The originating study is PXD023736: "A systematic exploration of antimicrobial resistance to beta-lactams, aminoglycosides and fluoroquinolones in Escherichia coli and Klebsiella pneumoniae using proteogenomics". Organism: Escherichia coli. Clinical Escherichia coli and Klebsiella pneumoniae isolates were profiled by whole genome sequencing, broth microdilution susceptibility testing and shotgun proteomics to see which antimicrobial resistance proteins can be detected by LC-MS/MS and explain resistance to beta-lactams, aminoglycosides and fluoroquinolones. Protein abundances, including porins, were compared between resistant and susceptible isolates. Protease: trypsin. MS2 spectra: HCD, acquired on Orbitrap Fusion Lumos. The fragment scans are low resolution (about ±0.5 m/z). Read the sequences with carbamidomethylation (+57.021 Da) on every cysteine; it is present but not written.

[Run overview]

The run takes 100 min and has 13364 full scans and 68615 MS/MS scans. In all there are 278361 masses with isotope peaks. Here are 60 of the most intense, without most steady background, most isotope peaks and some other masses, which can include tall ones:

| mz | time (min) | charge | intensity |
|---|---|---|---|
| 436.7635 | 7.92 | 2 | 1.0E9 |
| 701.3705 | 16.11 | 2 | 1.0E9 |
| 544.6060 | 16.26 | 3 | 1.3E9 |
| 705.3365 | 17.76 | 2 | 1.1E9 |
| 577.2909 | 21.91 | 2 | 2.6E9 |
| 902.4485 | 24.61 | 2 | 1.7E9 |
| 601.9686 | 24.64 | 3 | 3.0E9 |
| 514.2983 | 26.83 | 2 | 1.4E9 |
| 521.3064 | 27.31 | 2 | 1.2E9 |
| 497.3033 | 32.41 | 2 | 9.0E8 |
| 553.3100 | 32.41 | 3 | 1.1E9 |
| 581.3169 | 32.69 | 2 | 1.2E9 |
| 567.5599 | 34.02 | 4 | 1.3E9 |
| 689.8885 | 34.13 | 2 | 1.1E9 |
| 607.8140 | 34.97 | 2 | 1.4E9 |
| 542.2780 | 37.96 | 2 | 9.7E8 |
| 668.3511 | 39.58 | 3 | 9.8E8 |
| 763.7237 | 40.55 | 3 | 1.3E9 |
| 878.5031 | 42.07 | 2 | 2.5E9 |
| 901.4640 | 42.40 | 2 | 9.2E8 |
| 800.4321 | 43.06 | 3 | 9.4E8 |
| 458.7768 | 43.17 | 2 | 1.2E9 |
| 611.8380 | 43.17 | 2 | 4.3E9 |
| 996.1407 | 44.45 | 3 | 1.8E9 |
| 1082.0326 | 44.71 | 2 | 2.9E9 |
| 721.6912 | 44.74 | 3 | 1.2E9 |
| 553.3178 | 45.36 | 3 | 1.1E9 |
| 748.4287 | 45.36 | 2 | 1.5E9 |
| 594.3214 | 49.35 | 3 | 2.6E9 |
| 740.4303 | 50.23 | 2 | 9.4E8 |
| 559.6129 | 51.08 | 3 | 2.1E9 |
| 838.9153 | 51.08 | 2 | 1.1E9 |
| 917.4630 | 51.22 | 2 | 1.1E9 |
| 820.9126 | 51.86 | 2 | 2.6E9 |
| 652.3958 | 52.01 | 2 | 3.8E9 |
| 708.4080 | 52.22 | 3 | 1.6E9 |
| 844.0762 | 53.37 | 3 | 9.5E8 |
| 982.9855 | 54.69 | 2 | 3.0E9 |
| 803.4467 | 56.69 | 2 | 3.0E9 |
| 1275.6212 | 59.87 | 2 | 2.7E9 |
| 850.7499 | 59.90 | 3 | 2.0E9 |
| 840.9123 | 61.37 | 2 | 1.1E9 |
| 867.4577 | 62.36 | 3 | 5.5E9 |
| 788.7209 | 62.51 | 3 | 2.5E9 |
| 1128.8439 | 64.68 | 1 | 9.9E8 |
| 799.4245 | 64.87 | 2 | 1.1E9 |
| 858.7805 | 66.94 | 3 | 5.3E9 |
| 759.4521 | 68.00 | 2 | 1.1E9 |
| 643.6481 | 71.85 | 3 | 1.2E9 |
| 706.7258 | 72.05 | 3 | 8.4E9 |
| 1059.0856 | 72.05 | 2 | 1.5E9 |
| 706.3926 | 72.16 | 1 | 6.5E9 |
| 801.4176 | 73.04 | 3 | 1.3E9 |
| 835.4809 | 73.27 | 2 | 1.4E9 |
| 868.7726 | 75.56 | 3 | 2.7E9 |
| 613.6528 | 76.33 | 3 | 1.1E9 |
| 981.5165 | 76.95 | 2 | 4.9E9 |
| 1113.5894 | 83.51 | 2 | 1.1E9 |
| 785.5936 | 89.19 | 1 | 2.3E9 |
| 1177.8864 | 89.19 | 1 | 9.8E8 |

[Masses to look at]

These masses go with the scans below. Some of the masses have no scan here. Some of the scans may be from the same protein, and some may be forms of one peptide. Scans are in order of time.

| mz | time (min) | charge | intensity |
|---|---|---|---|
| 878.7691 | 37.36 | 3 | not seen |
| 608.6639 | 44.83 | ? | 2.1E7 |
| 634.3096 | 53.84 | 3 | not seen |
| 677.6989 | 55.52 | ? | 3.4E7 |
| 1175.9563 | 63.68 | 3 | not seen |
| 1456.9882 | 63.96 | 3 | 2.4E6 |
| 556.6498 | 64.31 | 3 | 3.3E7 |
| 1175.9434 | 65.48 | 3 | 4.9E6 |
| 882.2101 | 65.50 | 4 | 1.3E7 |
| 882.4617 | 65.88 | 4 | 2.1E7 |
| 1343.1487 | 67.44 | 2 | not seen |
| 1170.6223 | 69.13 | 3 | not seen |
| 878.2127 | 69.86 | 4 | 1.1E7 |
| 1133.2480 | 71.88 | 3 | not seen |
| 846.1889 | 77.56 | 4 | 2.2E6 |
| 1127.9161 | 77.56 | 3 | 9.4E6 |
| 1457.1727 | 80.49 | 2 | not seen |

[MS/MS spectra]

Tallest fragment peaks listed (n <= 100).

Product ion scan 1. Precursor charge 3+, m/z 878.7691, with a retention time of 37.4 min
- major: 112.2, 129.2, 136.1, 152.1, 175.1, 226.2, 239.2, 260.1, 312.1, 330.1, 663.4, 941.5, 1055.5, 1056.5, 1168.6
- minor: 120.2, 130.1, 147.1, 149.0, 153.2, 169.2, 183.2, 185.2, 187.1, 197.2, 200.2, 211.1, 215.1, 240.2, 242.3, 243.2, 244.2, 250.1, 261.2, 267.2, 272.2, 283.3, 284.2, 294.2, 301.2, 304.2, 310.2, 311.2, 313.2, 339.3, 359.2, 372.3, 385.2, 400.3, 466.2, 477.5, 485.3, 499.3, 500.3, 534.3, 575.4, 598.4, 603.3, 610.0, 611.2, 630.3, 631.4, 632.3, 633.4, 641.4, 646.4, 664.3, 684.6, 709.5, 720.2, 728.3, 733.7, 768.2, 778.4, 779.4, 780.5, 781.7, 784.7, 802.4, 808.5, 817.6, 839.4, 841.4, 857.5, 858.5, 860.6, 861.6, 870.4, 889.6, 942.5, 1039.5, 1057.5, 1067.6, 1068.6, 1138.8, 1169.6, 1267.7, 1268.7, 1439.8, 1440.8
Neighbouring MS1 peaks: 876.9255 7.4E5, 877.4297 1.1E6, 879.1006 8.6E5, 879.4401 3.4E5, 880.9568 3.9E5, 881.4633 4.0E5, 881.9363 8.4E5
Potential peptides: {"MQVGPKSEPIKGDVLNYDEVMER": "near certain"}
Assigned peaks:
175.1,y1
304.2,y2
534.3,y4
663.4,y5
778.4,y6
941.5,y7
1055.5,y8
1168.6,y9
1267.7,y10
1439.8,y12
784.7,y13(2+)
841.4,y14(2+)
889.6,y15(2+)
1138.8,y20(2+)
260.1,b2
359.2,b3
641.4,b6
728.3,b7
857.5,b8
1067.6,b10
598.4,b11(2+)
684.6,b13(2+)
646.4,y5-NH3
243.2,b2-NH3
839.4,b8-H2O
781.7,b15-H2O(2+)
485.3,a5
136.1,imm. Y
664.3,y5 iso1
779.4,y6 iso1
858.5,b8 iso1
942.5,y7 iso1
1056.5,y8 iso1
1068.6,b10 iso1
1169.6,y9 iso1
1268.7,y10 iso1
1440.8,y12 iso1

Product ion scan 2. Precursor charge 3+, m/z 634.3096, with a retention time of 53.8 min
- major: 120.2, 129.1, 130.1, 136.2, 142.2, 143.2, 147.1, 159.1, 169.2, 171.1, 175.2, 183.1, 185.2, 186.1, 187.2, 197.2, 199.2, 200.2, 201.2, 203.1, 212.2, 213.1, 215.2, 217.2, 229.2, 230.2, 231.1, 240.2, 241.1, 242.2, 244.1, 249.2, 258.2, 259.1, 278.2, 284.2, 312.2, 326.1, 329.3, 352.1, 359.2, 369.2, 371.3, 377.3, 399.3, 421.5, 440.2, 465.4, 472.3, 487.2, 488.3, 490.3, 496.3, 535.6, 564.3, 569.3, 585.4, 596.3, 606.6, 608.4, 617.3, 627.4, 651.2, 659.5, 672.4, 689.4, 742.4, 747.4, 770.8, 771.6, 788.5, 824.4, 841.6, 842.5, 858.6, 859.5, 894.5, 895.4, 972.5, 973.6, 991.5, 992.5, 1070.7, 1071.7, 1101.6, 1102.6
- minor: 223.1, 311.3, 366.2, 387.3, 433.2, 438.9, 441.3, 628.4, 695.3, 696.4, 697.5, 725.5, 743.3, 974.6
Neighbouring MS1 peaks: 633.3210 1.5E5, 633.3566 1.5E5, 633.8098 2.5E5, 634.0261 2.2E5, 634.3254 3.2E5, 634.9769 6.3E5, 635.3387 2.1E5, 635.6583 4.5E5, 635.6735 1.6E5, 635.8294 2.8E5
Potential peptides: {"ITEQEAQEMVDHLVMK": "near certain"}
Assigned peaks:
147.1,y1
278.2,y2
377.3,y3
490.3,y4
627.4,y5
742.4,y6
841.6,y7
421.5,y7(2+)
972.5,y8
487.2,y8(2+)
1101.6,y9
651.2,y11(2+)
894.5,y15(2+)
215.2,b2
472.3,b4
672.4,b6
465.4,b8(2+)
129.1,y1-H2O
359.2,y3-H2O
824.4,y7-NH3
197.2,b2-H2O
326.1,b3-H2O
187.2,a2
628.4,y5 iso1
743.3,y6 iso1
1102.6,y9 iso1

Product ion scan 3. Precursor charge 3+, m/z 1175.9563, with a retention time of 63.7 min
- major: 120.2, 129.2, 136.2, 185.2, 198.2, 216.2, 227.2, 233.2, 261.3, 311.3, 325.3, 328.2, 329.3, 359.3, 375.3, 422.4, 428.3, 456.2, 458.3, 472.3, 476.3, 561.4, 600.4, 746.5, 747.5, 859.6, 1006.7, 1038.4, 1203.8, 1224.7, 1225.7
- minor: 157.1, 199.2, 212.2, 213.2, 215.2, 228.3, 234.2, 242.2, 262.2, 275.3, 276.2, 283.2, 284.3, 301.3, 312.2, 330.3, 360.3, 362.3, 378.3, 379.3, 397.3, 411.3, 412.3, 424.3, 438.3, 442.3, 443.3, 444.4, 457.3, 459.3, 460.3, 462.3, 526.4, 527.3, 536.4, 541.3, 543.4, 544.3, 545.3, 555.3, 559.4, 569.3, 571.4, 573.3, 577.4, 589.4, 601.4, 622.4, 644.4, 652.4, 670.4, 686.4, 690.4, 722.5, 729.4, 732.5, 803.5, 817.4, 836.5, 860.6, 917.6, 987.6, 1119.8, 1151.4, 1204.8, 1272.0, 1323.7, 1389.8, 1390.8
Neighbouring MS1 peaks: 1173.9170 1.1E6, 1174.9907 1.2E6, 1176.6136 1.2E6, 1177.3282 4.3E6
Potential peptides: {"FLNTLYTMGPSPEPNM[+15.9949]TILWSEKLPLNFKK": "very likely"}
Assigned peaks:
275.3,y2
422.4,y3
536.4,y4
325.3,y5(2+)
746.5,y6
859.6,y7
987.6,y8
1203.8,y10
1389.8,y11
1038.4,y17(2+)
1151.4,y19(2+)
1272.0,y22(2+)
261.3,b2
375.3,b3
476.3,b4
589.4,b5
1390.8,b24(2+)
129.2,y1-H2O
458.3,b4-H2O
571.4,b5-H2O
836.5,b7-NH3
233.2,a2
120.2,imm. F
136.2,imm. Y
747.5,y6 iso1
860.6,y7 iso1
1204.8,y10 iso1

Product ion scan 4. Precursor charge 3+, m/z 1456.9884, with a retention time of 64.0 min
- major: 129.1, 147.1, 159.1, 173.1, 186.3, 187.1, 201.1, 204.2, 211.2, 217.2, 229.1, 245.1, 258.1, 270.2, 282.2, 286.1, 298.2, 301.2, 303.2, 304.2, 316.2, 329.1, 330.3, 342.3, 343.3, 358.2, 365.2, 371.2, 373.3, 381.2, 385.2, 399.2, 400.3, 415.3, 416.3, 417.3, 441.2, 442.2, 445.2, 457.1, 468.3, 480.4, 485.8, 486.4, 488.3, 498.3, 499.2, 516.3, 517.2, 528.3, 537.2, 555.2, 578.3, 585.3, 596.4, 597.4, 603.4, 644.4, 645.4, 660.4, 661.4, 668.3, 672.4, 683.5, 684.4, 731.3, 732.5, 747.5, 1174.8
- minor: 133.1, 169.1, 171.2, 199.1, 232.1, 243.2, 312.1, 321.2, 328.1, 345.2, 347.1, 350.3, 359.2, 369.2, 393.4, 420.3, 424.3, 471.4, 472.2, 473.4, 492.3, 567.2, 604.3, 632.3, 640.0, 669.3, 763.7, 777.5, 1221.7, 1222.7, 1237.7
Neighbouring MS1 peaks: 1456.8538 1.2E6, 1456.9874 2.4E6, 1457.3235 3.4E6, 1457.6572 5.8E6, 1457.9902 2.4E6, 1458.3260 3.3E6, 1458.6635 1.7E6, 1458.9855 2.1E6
Potential peptides: {"VSIDTSSLQYENDDLM[+15.9949]RPDFNNDDYAIACCVSPMIVGK": "likely", "VSIDTSSLQYENDDLMRPDFNNDDYAIACCVSPM[+15.9949]IVGK": "long shot"}
Assigned peaks (best match):
147.1,y1
204.2,y2
303.2,y3
416.3,y4
644.4,y6
731.3,y7
187.1,b2
415.3,b4
516.3,b5
129.1,y1-H2O
169.1,b2-H2O
282.2,b3-H2O
498.3,b5-H2O
585.3,b6-H2O
672.4,b7-H2O
159.1,a2
488.3,a5
645.4,y6 iso1
732.5,y7 iso1

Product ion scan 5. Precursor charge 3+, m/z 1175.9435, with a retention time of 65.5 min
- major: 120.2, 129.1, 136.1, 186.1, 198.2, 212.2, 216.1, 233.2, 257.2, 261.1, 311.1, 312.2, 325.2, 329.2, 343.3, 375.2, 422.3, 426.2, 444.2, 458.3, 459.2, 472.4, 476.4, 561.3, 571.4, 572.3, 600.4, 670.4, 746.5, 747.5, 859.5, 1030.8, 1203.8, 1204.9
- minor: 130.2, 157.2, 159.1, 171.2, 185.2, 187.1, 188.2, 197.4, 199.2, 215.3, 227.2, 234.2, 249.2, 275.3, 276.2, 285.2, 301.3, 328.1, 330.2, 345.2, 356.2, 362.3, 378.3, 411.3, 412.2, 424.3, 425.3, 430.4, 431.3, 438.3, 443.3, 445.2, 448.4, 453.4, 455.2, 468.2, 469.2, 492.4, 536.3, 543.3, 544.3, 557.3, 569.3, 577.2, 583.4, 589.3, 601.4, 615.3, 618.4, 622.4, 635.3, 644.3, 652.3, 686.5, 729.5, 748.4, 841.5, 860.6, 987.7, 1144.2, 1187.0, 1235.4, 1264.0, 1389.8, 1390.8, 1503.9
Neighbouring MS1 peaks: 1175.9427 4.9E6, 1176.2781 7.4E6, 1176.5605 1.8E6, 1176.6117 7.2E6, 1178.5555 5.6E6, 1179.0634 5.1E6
Same precursor as scan 3, but 2 min later. A modification may sit on another residue here, which would move the fragments between the two sites. The peaks in common include scan 3's y3, y4, y5(2+), y6, y7, y8, y10 and y11.
Potential peptides: {"FLNTLYTM[+15.9949]GPSPEPNMTILWSEKLPLNFKK": "very likely", "FLNTLYTMGPSPEPNM[+15.9949]TILWSEKLPLNFKK": "long shot"}
Assigned peaks (best match):
275.3,y2
422.3,y3
536.3,y4
325.2,y5(2+)
746.5,y6
859.5,y7
430.4,y7(2+)
987.7,y8
1203.8,y10
1389.8,y11
1187.0,y20(2+)
1235.4,y21(2+)
1264.0,y22(2+)
261.1,b2
375.2,b3
476.4,b4
589.3,b5
129.1,y1-H2O
257.2,y2-H2O
841.5,y7-H2O
458.3,b4-H2O
571.4,b5-H2O
233.2,a2
120.2,imm. F
136.1,imm. Y
159.1,imm. W
747.5,y6 iso1
860.6,y7 iso1

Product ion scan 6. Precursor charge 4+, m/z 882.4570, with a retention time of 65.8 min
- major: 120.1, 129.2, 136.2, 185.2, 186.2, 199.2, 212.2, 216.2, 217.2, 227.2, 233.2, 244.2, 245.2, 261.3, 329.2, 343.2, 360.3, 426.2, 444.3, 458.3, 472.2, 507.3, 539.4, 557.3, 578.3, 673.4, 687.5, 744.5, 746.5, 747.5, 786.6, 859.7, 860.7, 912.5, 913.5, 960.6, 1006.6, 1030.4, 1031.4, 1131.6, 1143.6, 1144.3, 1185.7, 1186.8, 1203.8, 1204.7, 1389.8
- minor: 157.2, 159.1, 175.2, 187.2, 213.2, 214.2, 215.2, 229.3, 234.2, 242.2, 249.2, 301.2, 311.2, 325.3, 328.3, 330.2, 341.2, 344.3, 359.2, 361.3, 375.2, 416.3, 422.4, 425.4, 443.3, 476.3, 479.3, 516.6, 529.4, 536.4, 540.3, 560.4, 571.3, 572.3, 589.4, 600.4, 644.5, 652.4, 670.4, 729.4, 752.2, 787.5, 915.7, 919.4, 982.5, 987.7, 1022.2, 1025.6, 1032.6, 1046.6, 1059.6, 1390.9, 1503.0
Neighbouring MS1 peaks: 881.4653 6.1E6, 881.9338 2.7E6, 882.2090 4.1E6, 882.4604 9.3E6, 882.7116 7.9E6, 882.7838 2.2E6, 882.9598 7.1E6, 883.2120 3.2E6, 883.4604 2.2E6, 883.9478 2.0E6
Compared with scan 3, the neutral mass is about 0.95 Da heavier. Shared peaks include scan 3's b5, y3, y4, y6, y7, y8, y10 and y11.
Potential peptides: {"FLNTLYTM[+15.9949]GPSPEPN[+0.9840]MTILWSEKLPLNFKK": "likely", "FLNTLYTM[+15.9949]GPSPEPNMTILWSEKLPLNFKK at M+1": "long shot"}
Assigned peaks (best match):
422.4,y3
536.4,y4
746.5,y6
859.7,y7
987.7,y8
1203.8,y10
1389.8,y11
1503.0,y12
1030.4,y17(2+)
1143.6,y19(2+)
261.3,b2
375.2,b3
476.3,b4
589.4,b5
129.2,y1-H2O
1185.7,y10-H2O
458.3,b4-H2O
571.3,b5-H2O
233.2,a2
752.2,y12(2+) or b6
982.5,b8-H2O or y16(2+)
120.1,imm. F
136.2,imm. Y
159.1,imm. W
747.5,y6 iso1
860.7,y7 iso1
1204.7,y10 iso1
1390.9,y11 iso1

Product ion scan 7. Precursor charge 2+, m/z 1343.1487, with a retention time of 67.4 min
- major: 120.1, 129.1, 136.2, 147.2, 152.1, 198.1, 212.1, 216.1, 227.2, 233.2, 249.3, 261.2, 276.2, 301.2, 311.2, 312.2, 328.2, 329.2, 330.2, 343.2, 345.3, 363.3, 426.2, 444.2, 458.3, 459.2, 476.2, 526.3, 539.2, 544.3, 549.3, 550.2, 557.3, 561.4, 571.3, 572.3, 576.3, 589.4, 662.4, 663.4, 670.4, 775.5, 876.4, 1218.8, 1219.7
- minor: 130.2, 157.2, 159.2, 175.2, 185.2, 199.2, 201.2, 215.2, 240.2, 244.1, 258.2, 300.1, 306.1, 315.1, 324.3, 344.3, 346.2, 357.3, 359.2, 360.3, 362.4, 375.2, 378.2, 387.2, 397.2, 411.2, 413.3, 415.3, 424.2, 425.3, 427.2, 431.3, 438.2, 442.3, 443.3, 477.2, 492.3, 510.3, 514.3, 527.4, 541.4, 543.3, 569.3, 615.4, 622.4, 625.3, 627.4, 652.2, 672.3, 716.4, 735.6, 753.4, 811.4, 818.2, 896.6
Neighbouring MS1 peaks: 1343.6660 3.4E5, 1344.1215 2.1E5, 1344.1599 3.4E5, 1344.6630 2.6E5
Relative to scan 5, the neutral mass is about 840.53 Da lighter. Shared peaks include scan 5's b2, b3, b4 and b5. Moved by the same mass: that scan's y8 to 147.2 (y1 here), y10 to 363.3 (y3 here), y11 to 549.3 (y4 here).
Potential peptides: {"FLNTLYTM[+15.9949]GPSPEPNMTILWSEK": "near certain"}
Assigned peaks:
147.2,y1
276.2,y2
363.3,y3
549.3,y4
662.4,y5
775.5,y6
876.4,y7
1218.8,y10
261.2,b2
375.2,b3
476.2,b4
589.4,b5
129.1,y1-H2O
258.2,y2-H2O
345.3,y3-H2O
357.3,b3-H2O
458.3,b4-H2O
571.3,b5-H2O
572.3,b5-NH3
233.2,a2
561.4,a5
136.2,imm. Y
159.2,imm. W
477.2,b4 iso1
550.2,y4 iso1
663.4,y5 iso1
1219.7,y10 iso1

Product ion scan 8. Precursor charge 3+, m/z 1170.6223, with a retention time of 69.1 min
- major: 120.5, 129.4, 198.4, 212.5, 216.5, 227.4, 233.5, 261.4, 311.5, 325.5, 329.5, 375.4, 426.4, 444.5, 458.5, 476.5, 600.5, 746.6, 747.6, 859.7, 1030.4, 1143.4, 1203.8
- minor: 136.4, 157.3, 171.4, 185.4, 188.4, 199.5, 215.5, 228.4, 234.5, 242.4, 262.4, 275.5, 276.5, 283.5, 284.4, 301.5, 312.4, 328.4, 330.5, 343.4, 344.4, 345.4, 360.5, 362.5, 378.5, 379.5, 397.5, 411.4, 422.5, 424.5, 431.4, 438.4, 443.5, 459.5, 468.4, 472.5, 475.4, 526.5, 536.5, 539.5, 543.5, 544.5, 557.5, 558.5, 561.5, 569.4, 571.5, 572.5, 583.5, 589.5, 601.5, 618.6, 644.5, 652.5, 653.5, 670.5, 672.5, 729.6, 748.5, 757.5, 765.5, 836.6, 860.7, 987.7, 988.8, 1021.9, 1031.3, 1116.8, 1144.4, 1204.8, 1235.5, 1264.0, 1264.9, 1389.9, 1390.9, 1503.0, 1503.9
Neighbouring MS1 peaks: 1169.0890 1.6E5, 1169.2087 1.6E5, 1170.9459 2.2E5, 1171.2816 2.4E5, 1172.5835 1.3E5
Relative to scan 5, the neutral mass is about 15.96 Da lighter. Recurring here: that scan's y5(2+), y6, y7, y8, y10, y11, y21(2+) and y22(2+).
Potential peptides: {"FLNTLYTMGPSPEPNMTILWSEKLPLNFKK": "very likely"}
Assigned peaks:
275.5,y2
422.5,y3
536.5,y4
325.5,y5(2+)
746.6,y6
859.7,y7
987.7,y8
1116.8,y9
1203.8,y10
1389.9,y11
1503.0,y12
1030.4,y17(2+)
1143.4,y19(2+)
1235.5,y21(2+)
1264.0,y22(2+)
261.4,b2
375.4,b3
476.5,b4
589.5,b5
729.6,y6-NH3
458.5,b4-H2O
571.5,b5-H2O
836.6,b7-NH3
233.5,a2
459.5,b4-H2O iso1
747.6,y6 iso1
860.7,y7 iso1
988.8,y8 iso1
1204.8,y10 iso1
1390.9,y11 iso1
1503.9,y12 iso1

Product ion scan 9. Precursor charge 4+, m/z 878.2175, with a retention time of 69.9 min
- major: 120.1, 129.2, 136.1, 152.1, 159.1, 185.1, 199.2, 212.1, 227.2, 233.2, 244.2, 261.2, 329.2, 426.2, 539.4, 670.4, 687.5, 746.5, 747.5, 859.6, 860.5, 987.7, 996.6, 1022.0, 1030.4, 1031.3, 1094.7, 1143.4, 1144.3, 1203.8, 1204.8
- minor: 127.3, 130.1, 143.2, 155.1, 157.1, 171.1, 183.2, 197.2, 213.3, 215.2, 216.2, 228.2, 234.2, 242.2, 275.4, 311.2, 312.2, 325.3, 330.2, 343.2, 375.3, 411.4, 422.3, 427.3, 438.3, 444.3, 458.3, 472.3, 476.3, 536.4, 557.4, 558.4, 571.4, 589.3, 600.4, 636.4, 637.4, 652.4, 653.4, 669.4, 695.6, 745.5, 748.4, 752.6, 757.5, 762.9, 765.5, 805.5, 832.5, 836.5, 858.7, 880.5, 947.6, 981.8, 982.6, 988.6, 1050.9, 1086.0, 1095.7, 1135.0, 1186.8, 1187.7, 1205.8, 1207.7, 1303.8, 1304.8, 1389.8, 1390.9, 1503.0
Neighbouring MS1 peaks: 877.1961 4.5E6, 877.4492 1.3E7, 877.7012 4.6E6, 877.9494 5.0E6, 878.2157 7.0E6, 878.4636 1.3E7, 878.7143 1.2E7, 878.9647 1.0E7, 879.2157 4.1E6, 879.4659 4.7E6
The same neutral mass as scan 8, at another charge. Shared peaks include scan 8's y6, y7, y8, y10, y11, y12, y17(2+) and y19(2+).
Potential peptides: {"FLNTLYTMGPSPEPNMTILWSEKLPLNFKK": "very likely"}
Assigned peaks:
275.4,y2
422.3,y3
536.4,y4
746.5,y6
859.6,y7
987.7,y8
1203.8,y10
1389.8,y11
695.6,y11(2+)
1503.0,y12
981.8,y16(2+)
1030.4,y17(2+)
687.5,y17(3+)
1094.7,y18(2+)
1143.4,y19(2+)
1186.8,y20(2+)
261.2,b2
375.3,b3
476.3,b4
589.3,b5
752.6,b6
129.2,y1-H2O
458.3,b4-H2O
571.4,b5-H2O
836.5,b7-NH3
1207.7,b11-H2O
233.2,a2
120.1,imm. F
136.1,imm. Y
159.1,imm. W
747.5,y6 iso1
988.6,y8 iso1
1204.8,y10 iso1
1390.9,y11 iso1

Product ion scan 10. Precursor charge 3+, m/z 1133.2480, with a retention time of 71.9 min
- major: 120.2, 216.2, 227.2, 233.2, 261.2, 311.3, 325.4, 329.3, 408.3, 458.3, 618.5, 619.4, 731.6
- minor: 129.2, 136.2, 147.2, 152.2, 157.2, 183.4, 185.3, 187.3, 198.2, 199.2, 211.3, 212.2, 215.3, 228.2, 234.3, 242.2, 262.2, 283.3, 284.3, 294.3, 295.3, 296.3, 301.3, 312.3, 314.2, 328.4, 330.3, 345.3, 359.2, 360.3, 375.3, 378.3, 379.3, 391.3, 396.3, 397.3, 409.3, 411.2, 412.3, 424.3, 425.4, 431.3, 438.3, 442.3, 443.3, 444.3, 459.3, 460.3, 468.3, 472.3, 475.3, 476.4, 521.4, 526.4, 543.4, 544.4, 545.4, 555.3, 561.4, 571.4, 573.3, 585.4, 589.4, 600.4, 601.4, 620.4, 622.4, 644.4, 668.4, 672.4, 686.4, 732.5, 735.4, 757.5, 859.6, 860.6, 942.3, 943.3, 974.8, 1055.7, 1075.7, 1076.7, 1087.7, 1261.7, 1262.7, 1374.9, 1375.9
Against scan 5, this peptide measures about 128.09 Da lighter. The peaks in common include scan 5's b2, b3, b4 and b5. Shifted by that mass: scan 5's y2 to 147.2 (y1 here), y3 to 294.3 (y2 here), y4 to 408.3 (y3 here), y6 to 618.5 (y5 here), y7 to 731.6 (y6 here).
Potential peptides: {"FLNTLYTM[+15.9949]GPSPEPNMTILWSEKLPLNFK": "likely", "FLNTLYTMGPSPEPNM[+15.9949]TILWSEKLPLNFK": "long shot"}
Assigned peaks (best match):
147.2,y1
294.3,y2
408.3,y3
521.4,y4
618.5,y5
731.6,y6
859.6,y7
1075.7,y9
1261.7,y10
1374.9,y11
261.2,b2
375.3,b3
476.4,b4
589.4,b5
391.3,y3-NH3
600.4,y5-H2O
601.4,y5-NH3
458.3,b4-H2O
571.4,b5-H2O
735.4,b6-NH3
233.2,a2
561.4,a5
120.2,imm. F
136.2,imm. Y
619.4,y5 iso1
732.5,y6 iso1
1076.7,y9 iso1
1262.7,y10 iso1
1375.9,y11 iso1

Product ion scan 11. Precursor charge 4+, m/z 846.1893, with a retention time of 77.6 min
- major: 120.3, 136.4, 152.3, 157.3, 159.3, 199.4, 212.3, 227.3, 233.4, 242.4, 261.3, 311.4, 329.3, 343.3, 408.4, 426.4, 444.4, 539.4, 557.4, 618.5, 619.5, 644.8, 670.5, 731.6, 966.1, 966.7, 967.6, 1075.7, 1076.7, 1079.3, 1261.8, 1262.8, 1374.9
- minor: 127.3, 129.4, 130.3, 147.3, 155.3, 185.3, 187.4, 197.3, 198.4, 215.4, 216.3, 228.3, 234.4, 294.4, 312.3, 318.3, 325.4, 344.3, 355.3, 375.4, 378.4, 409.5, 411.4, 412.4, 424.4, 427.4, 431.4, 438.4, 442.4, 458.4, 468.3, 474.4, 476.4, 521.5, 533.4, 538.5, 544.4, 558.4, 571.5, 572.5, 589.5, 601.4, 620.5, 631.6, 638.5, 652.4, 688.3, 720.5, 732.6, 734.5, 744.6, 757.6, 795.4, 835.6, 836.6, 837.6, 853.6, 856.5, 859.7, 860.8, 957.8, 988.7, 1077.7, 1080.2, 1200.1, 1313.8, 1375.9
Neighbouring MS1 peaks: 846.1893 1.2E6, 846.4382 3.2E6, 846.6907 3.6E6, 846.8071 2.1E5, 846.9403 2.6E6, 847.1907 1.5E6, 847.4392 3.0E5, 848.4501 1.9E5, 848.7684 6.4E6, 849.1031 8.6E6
Relative to scan 9, the neutral mass is about 128.11 Da lighter. Recurring here: scan 9's b2, b3, b4 and b5. Moved by the same mass: that scan's y2 to 147.3 (y1 here), y3 to 294.4 (y2 here), y4 to 408.4 (y3 here), y6 to 618.5 (y5 here), y7 to 731.6 (y6 here).
Potential peptides: {"FLNTLYTMGPSPEPNMTILWSEKLPLNFK": "near certain"}
Assigned peaks:
147.3,y1
294.4,y2
408.4,y3
618.5,y5
731.6,y6
859.7,y7
988.7,y8
1075.7,y9
1261.8,y10
631.6,y10(2+)
1374.9,y11
860.8,y14(2+)
966.1,y16(2+)
644.8,y16(3+)
1079.3,y18(2+)
261.3,b2
375.4,b3
476.4,b4
589.5,b5
853.6,b7
601.4,y5-NH3
571.5,b5-H2O
734.5,b6-H2O
233.4,a2
521.5,y4 or b9(2+)
120.3,imm. F
136.4,imm. Y
159.3,imm. W
619.5,y5 iso1
732.6,y6 iso1
1076.7,y9 iso1
1262.8,y10 iso1
1375.9,y11 iso1

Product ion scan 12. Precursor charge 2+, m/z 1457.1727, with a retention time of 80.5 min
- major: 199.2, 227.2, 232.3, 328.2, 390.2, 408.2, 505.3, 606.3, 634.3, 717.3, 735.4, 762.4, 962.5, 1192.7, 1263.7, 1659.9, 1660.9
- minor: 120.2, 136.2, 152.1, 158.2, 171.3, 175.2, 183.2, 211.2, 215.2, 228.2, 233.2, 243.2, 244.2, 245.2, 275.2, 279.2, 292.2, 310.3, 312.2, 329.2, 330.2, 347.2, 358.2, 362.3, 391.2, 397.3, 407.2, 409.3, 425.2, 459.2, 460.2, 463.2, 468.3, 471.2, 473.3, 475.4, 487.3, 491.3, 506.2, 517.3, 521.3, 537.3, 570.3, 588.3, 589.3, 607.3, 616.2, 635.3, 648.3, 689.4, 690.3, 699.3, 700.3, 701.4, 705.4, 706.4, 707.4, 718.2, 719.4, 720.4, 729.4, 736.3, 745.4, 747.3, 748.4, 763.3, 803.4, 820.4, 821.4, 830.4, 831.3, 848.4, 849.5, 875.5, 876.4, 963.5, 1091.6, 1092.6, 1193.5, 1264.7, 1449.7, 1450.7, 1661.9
Potential peptides: {"TPEYDELFSGDPIWATESIGGMGLDGR": "near certain"}
Assigned peaks:
175.2,y1
232.3,y2
347.2,y3
517.3,y5
648.3,y6
705.4,y7
762.4,y8
875.5,y9
962.5,y10
1091.6,y11
1192.7,y12
1263.7,y13
1449.7,y14
1659.9,y16
199.2,b2
328.2,b3
491.3,b4
606.3,b5
735.4,b6
848.4,b7
158.2,y1-NH3
215.2,y2-NH3
330.2,y3-NH3
745.4,y8-NH3
310.3,b3-H2O
473.3,b4-H2O
588.3,b5-H2O
717.3,b6-H2O
830.4,b7-H2O
171.3,a2
463.2,a4
707.4,a6
820.4,a7
120.2,imm. F
136.2,imm. Y
607.3,b5 iso1
706.4,y7 iso1
718.2,b6-H2O iso1
736.3,b6 iso1
763.3,y8 iso1
831.3,b7-H2O iso1
849.5,b7 iso1
876.4,y9 iso1
963.5,y10 iso1
1092.6,y11 iso1
1193.5,y12 iso1
1264.7,y13 iso1
1450.7,y14 iso1
1660.9,y16 iso1

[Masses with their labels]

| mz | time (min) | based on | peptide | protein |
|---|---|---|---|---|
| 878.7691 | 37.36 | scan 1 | MQVGPKSEPIKGDVLNYDEVMER | pflB |
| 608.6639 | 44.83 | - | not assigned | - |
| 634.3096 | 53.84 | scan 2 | ITEQEAQEMVDHLVMK | pflB |
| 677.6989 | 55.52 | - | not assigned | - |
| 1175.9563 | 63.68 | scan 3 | FLNTLYTMGPSPEPNM[+15.9949]TILWSEKLPLNFKK | pflB |
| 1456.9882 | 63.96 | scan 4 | VSIDTSSLQYENDDLM[+15.9949]RPDFNNDDYAIACCVSPMIVGK (site uncertain) | pflB |
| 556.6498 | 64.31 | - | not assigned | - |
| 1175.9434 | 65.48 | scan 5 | FLNTLYTM[+15.9949]GPSPEPNMTILWSEKLPLNFKK (site uncertain) | pflB |
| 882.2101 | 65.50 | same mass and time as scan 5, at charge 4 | FLNTLYTM[+15.9949]GPSPEPNMTILWSEKLPLNFKK (site uncertain) | pflB |
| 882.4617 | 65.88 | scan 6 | FLNTLYTM[+15.9949]GPSPEPN[+0.9840]MTILWSEKLPLNFKK (uncertain) | pflB |
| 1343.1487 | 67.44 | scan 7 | FLNTLYTM[+15.9949]GPSPEPNMTILWSEK | pflB |
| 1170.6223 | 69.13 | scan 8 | FLNTLYTMGPSPEPNMTILWSEKLPLNFKK | pflB |
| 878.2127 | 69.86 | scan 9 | FLNTLYTMGPSPEPNMTILWSEKLPLNFKK | pflB |
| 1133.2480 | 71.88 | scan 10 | FLNTLYTM[+15.9949]GPSPEPNMTILWSEKLPLNFK (site uncertain) | pflB |
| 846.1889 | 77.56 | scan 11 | FLNTLYTMGPSPEPNMTILWSEKLPLNFK | pflB |
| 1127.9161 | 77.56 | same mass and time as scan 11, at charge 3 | FLNTLYTMGPSPEPNMTILWSEKLPLNFK | pflB |
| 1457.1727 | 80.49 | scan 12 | TPEYDELFSGDPIWATESIGGMGLDGR | pflB |

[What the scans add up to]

- Scans 1, 2, 3, 4, 5, 6, 7, 8, 9, 10, 11 and 12: 7 peptides of Formate acetyltransferase 1 (pflB, P09373). These scans cover residues 297-312, 321-347, 357-386, 391-428 and 457-479 of its 760 residues.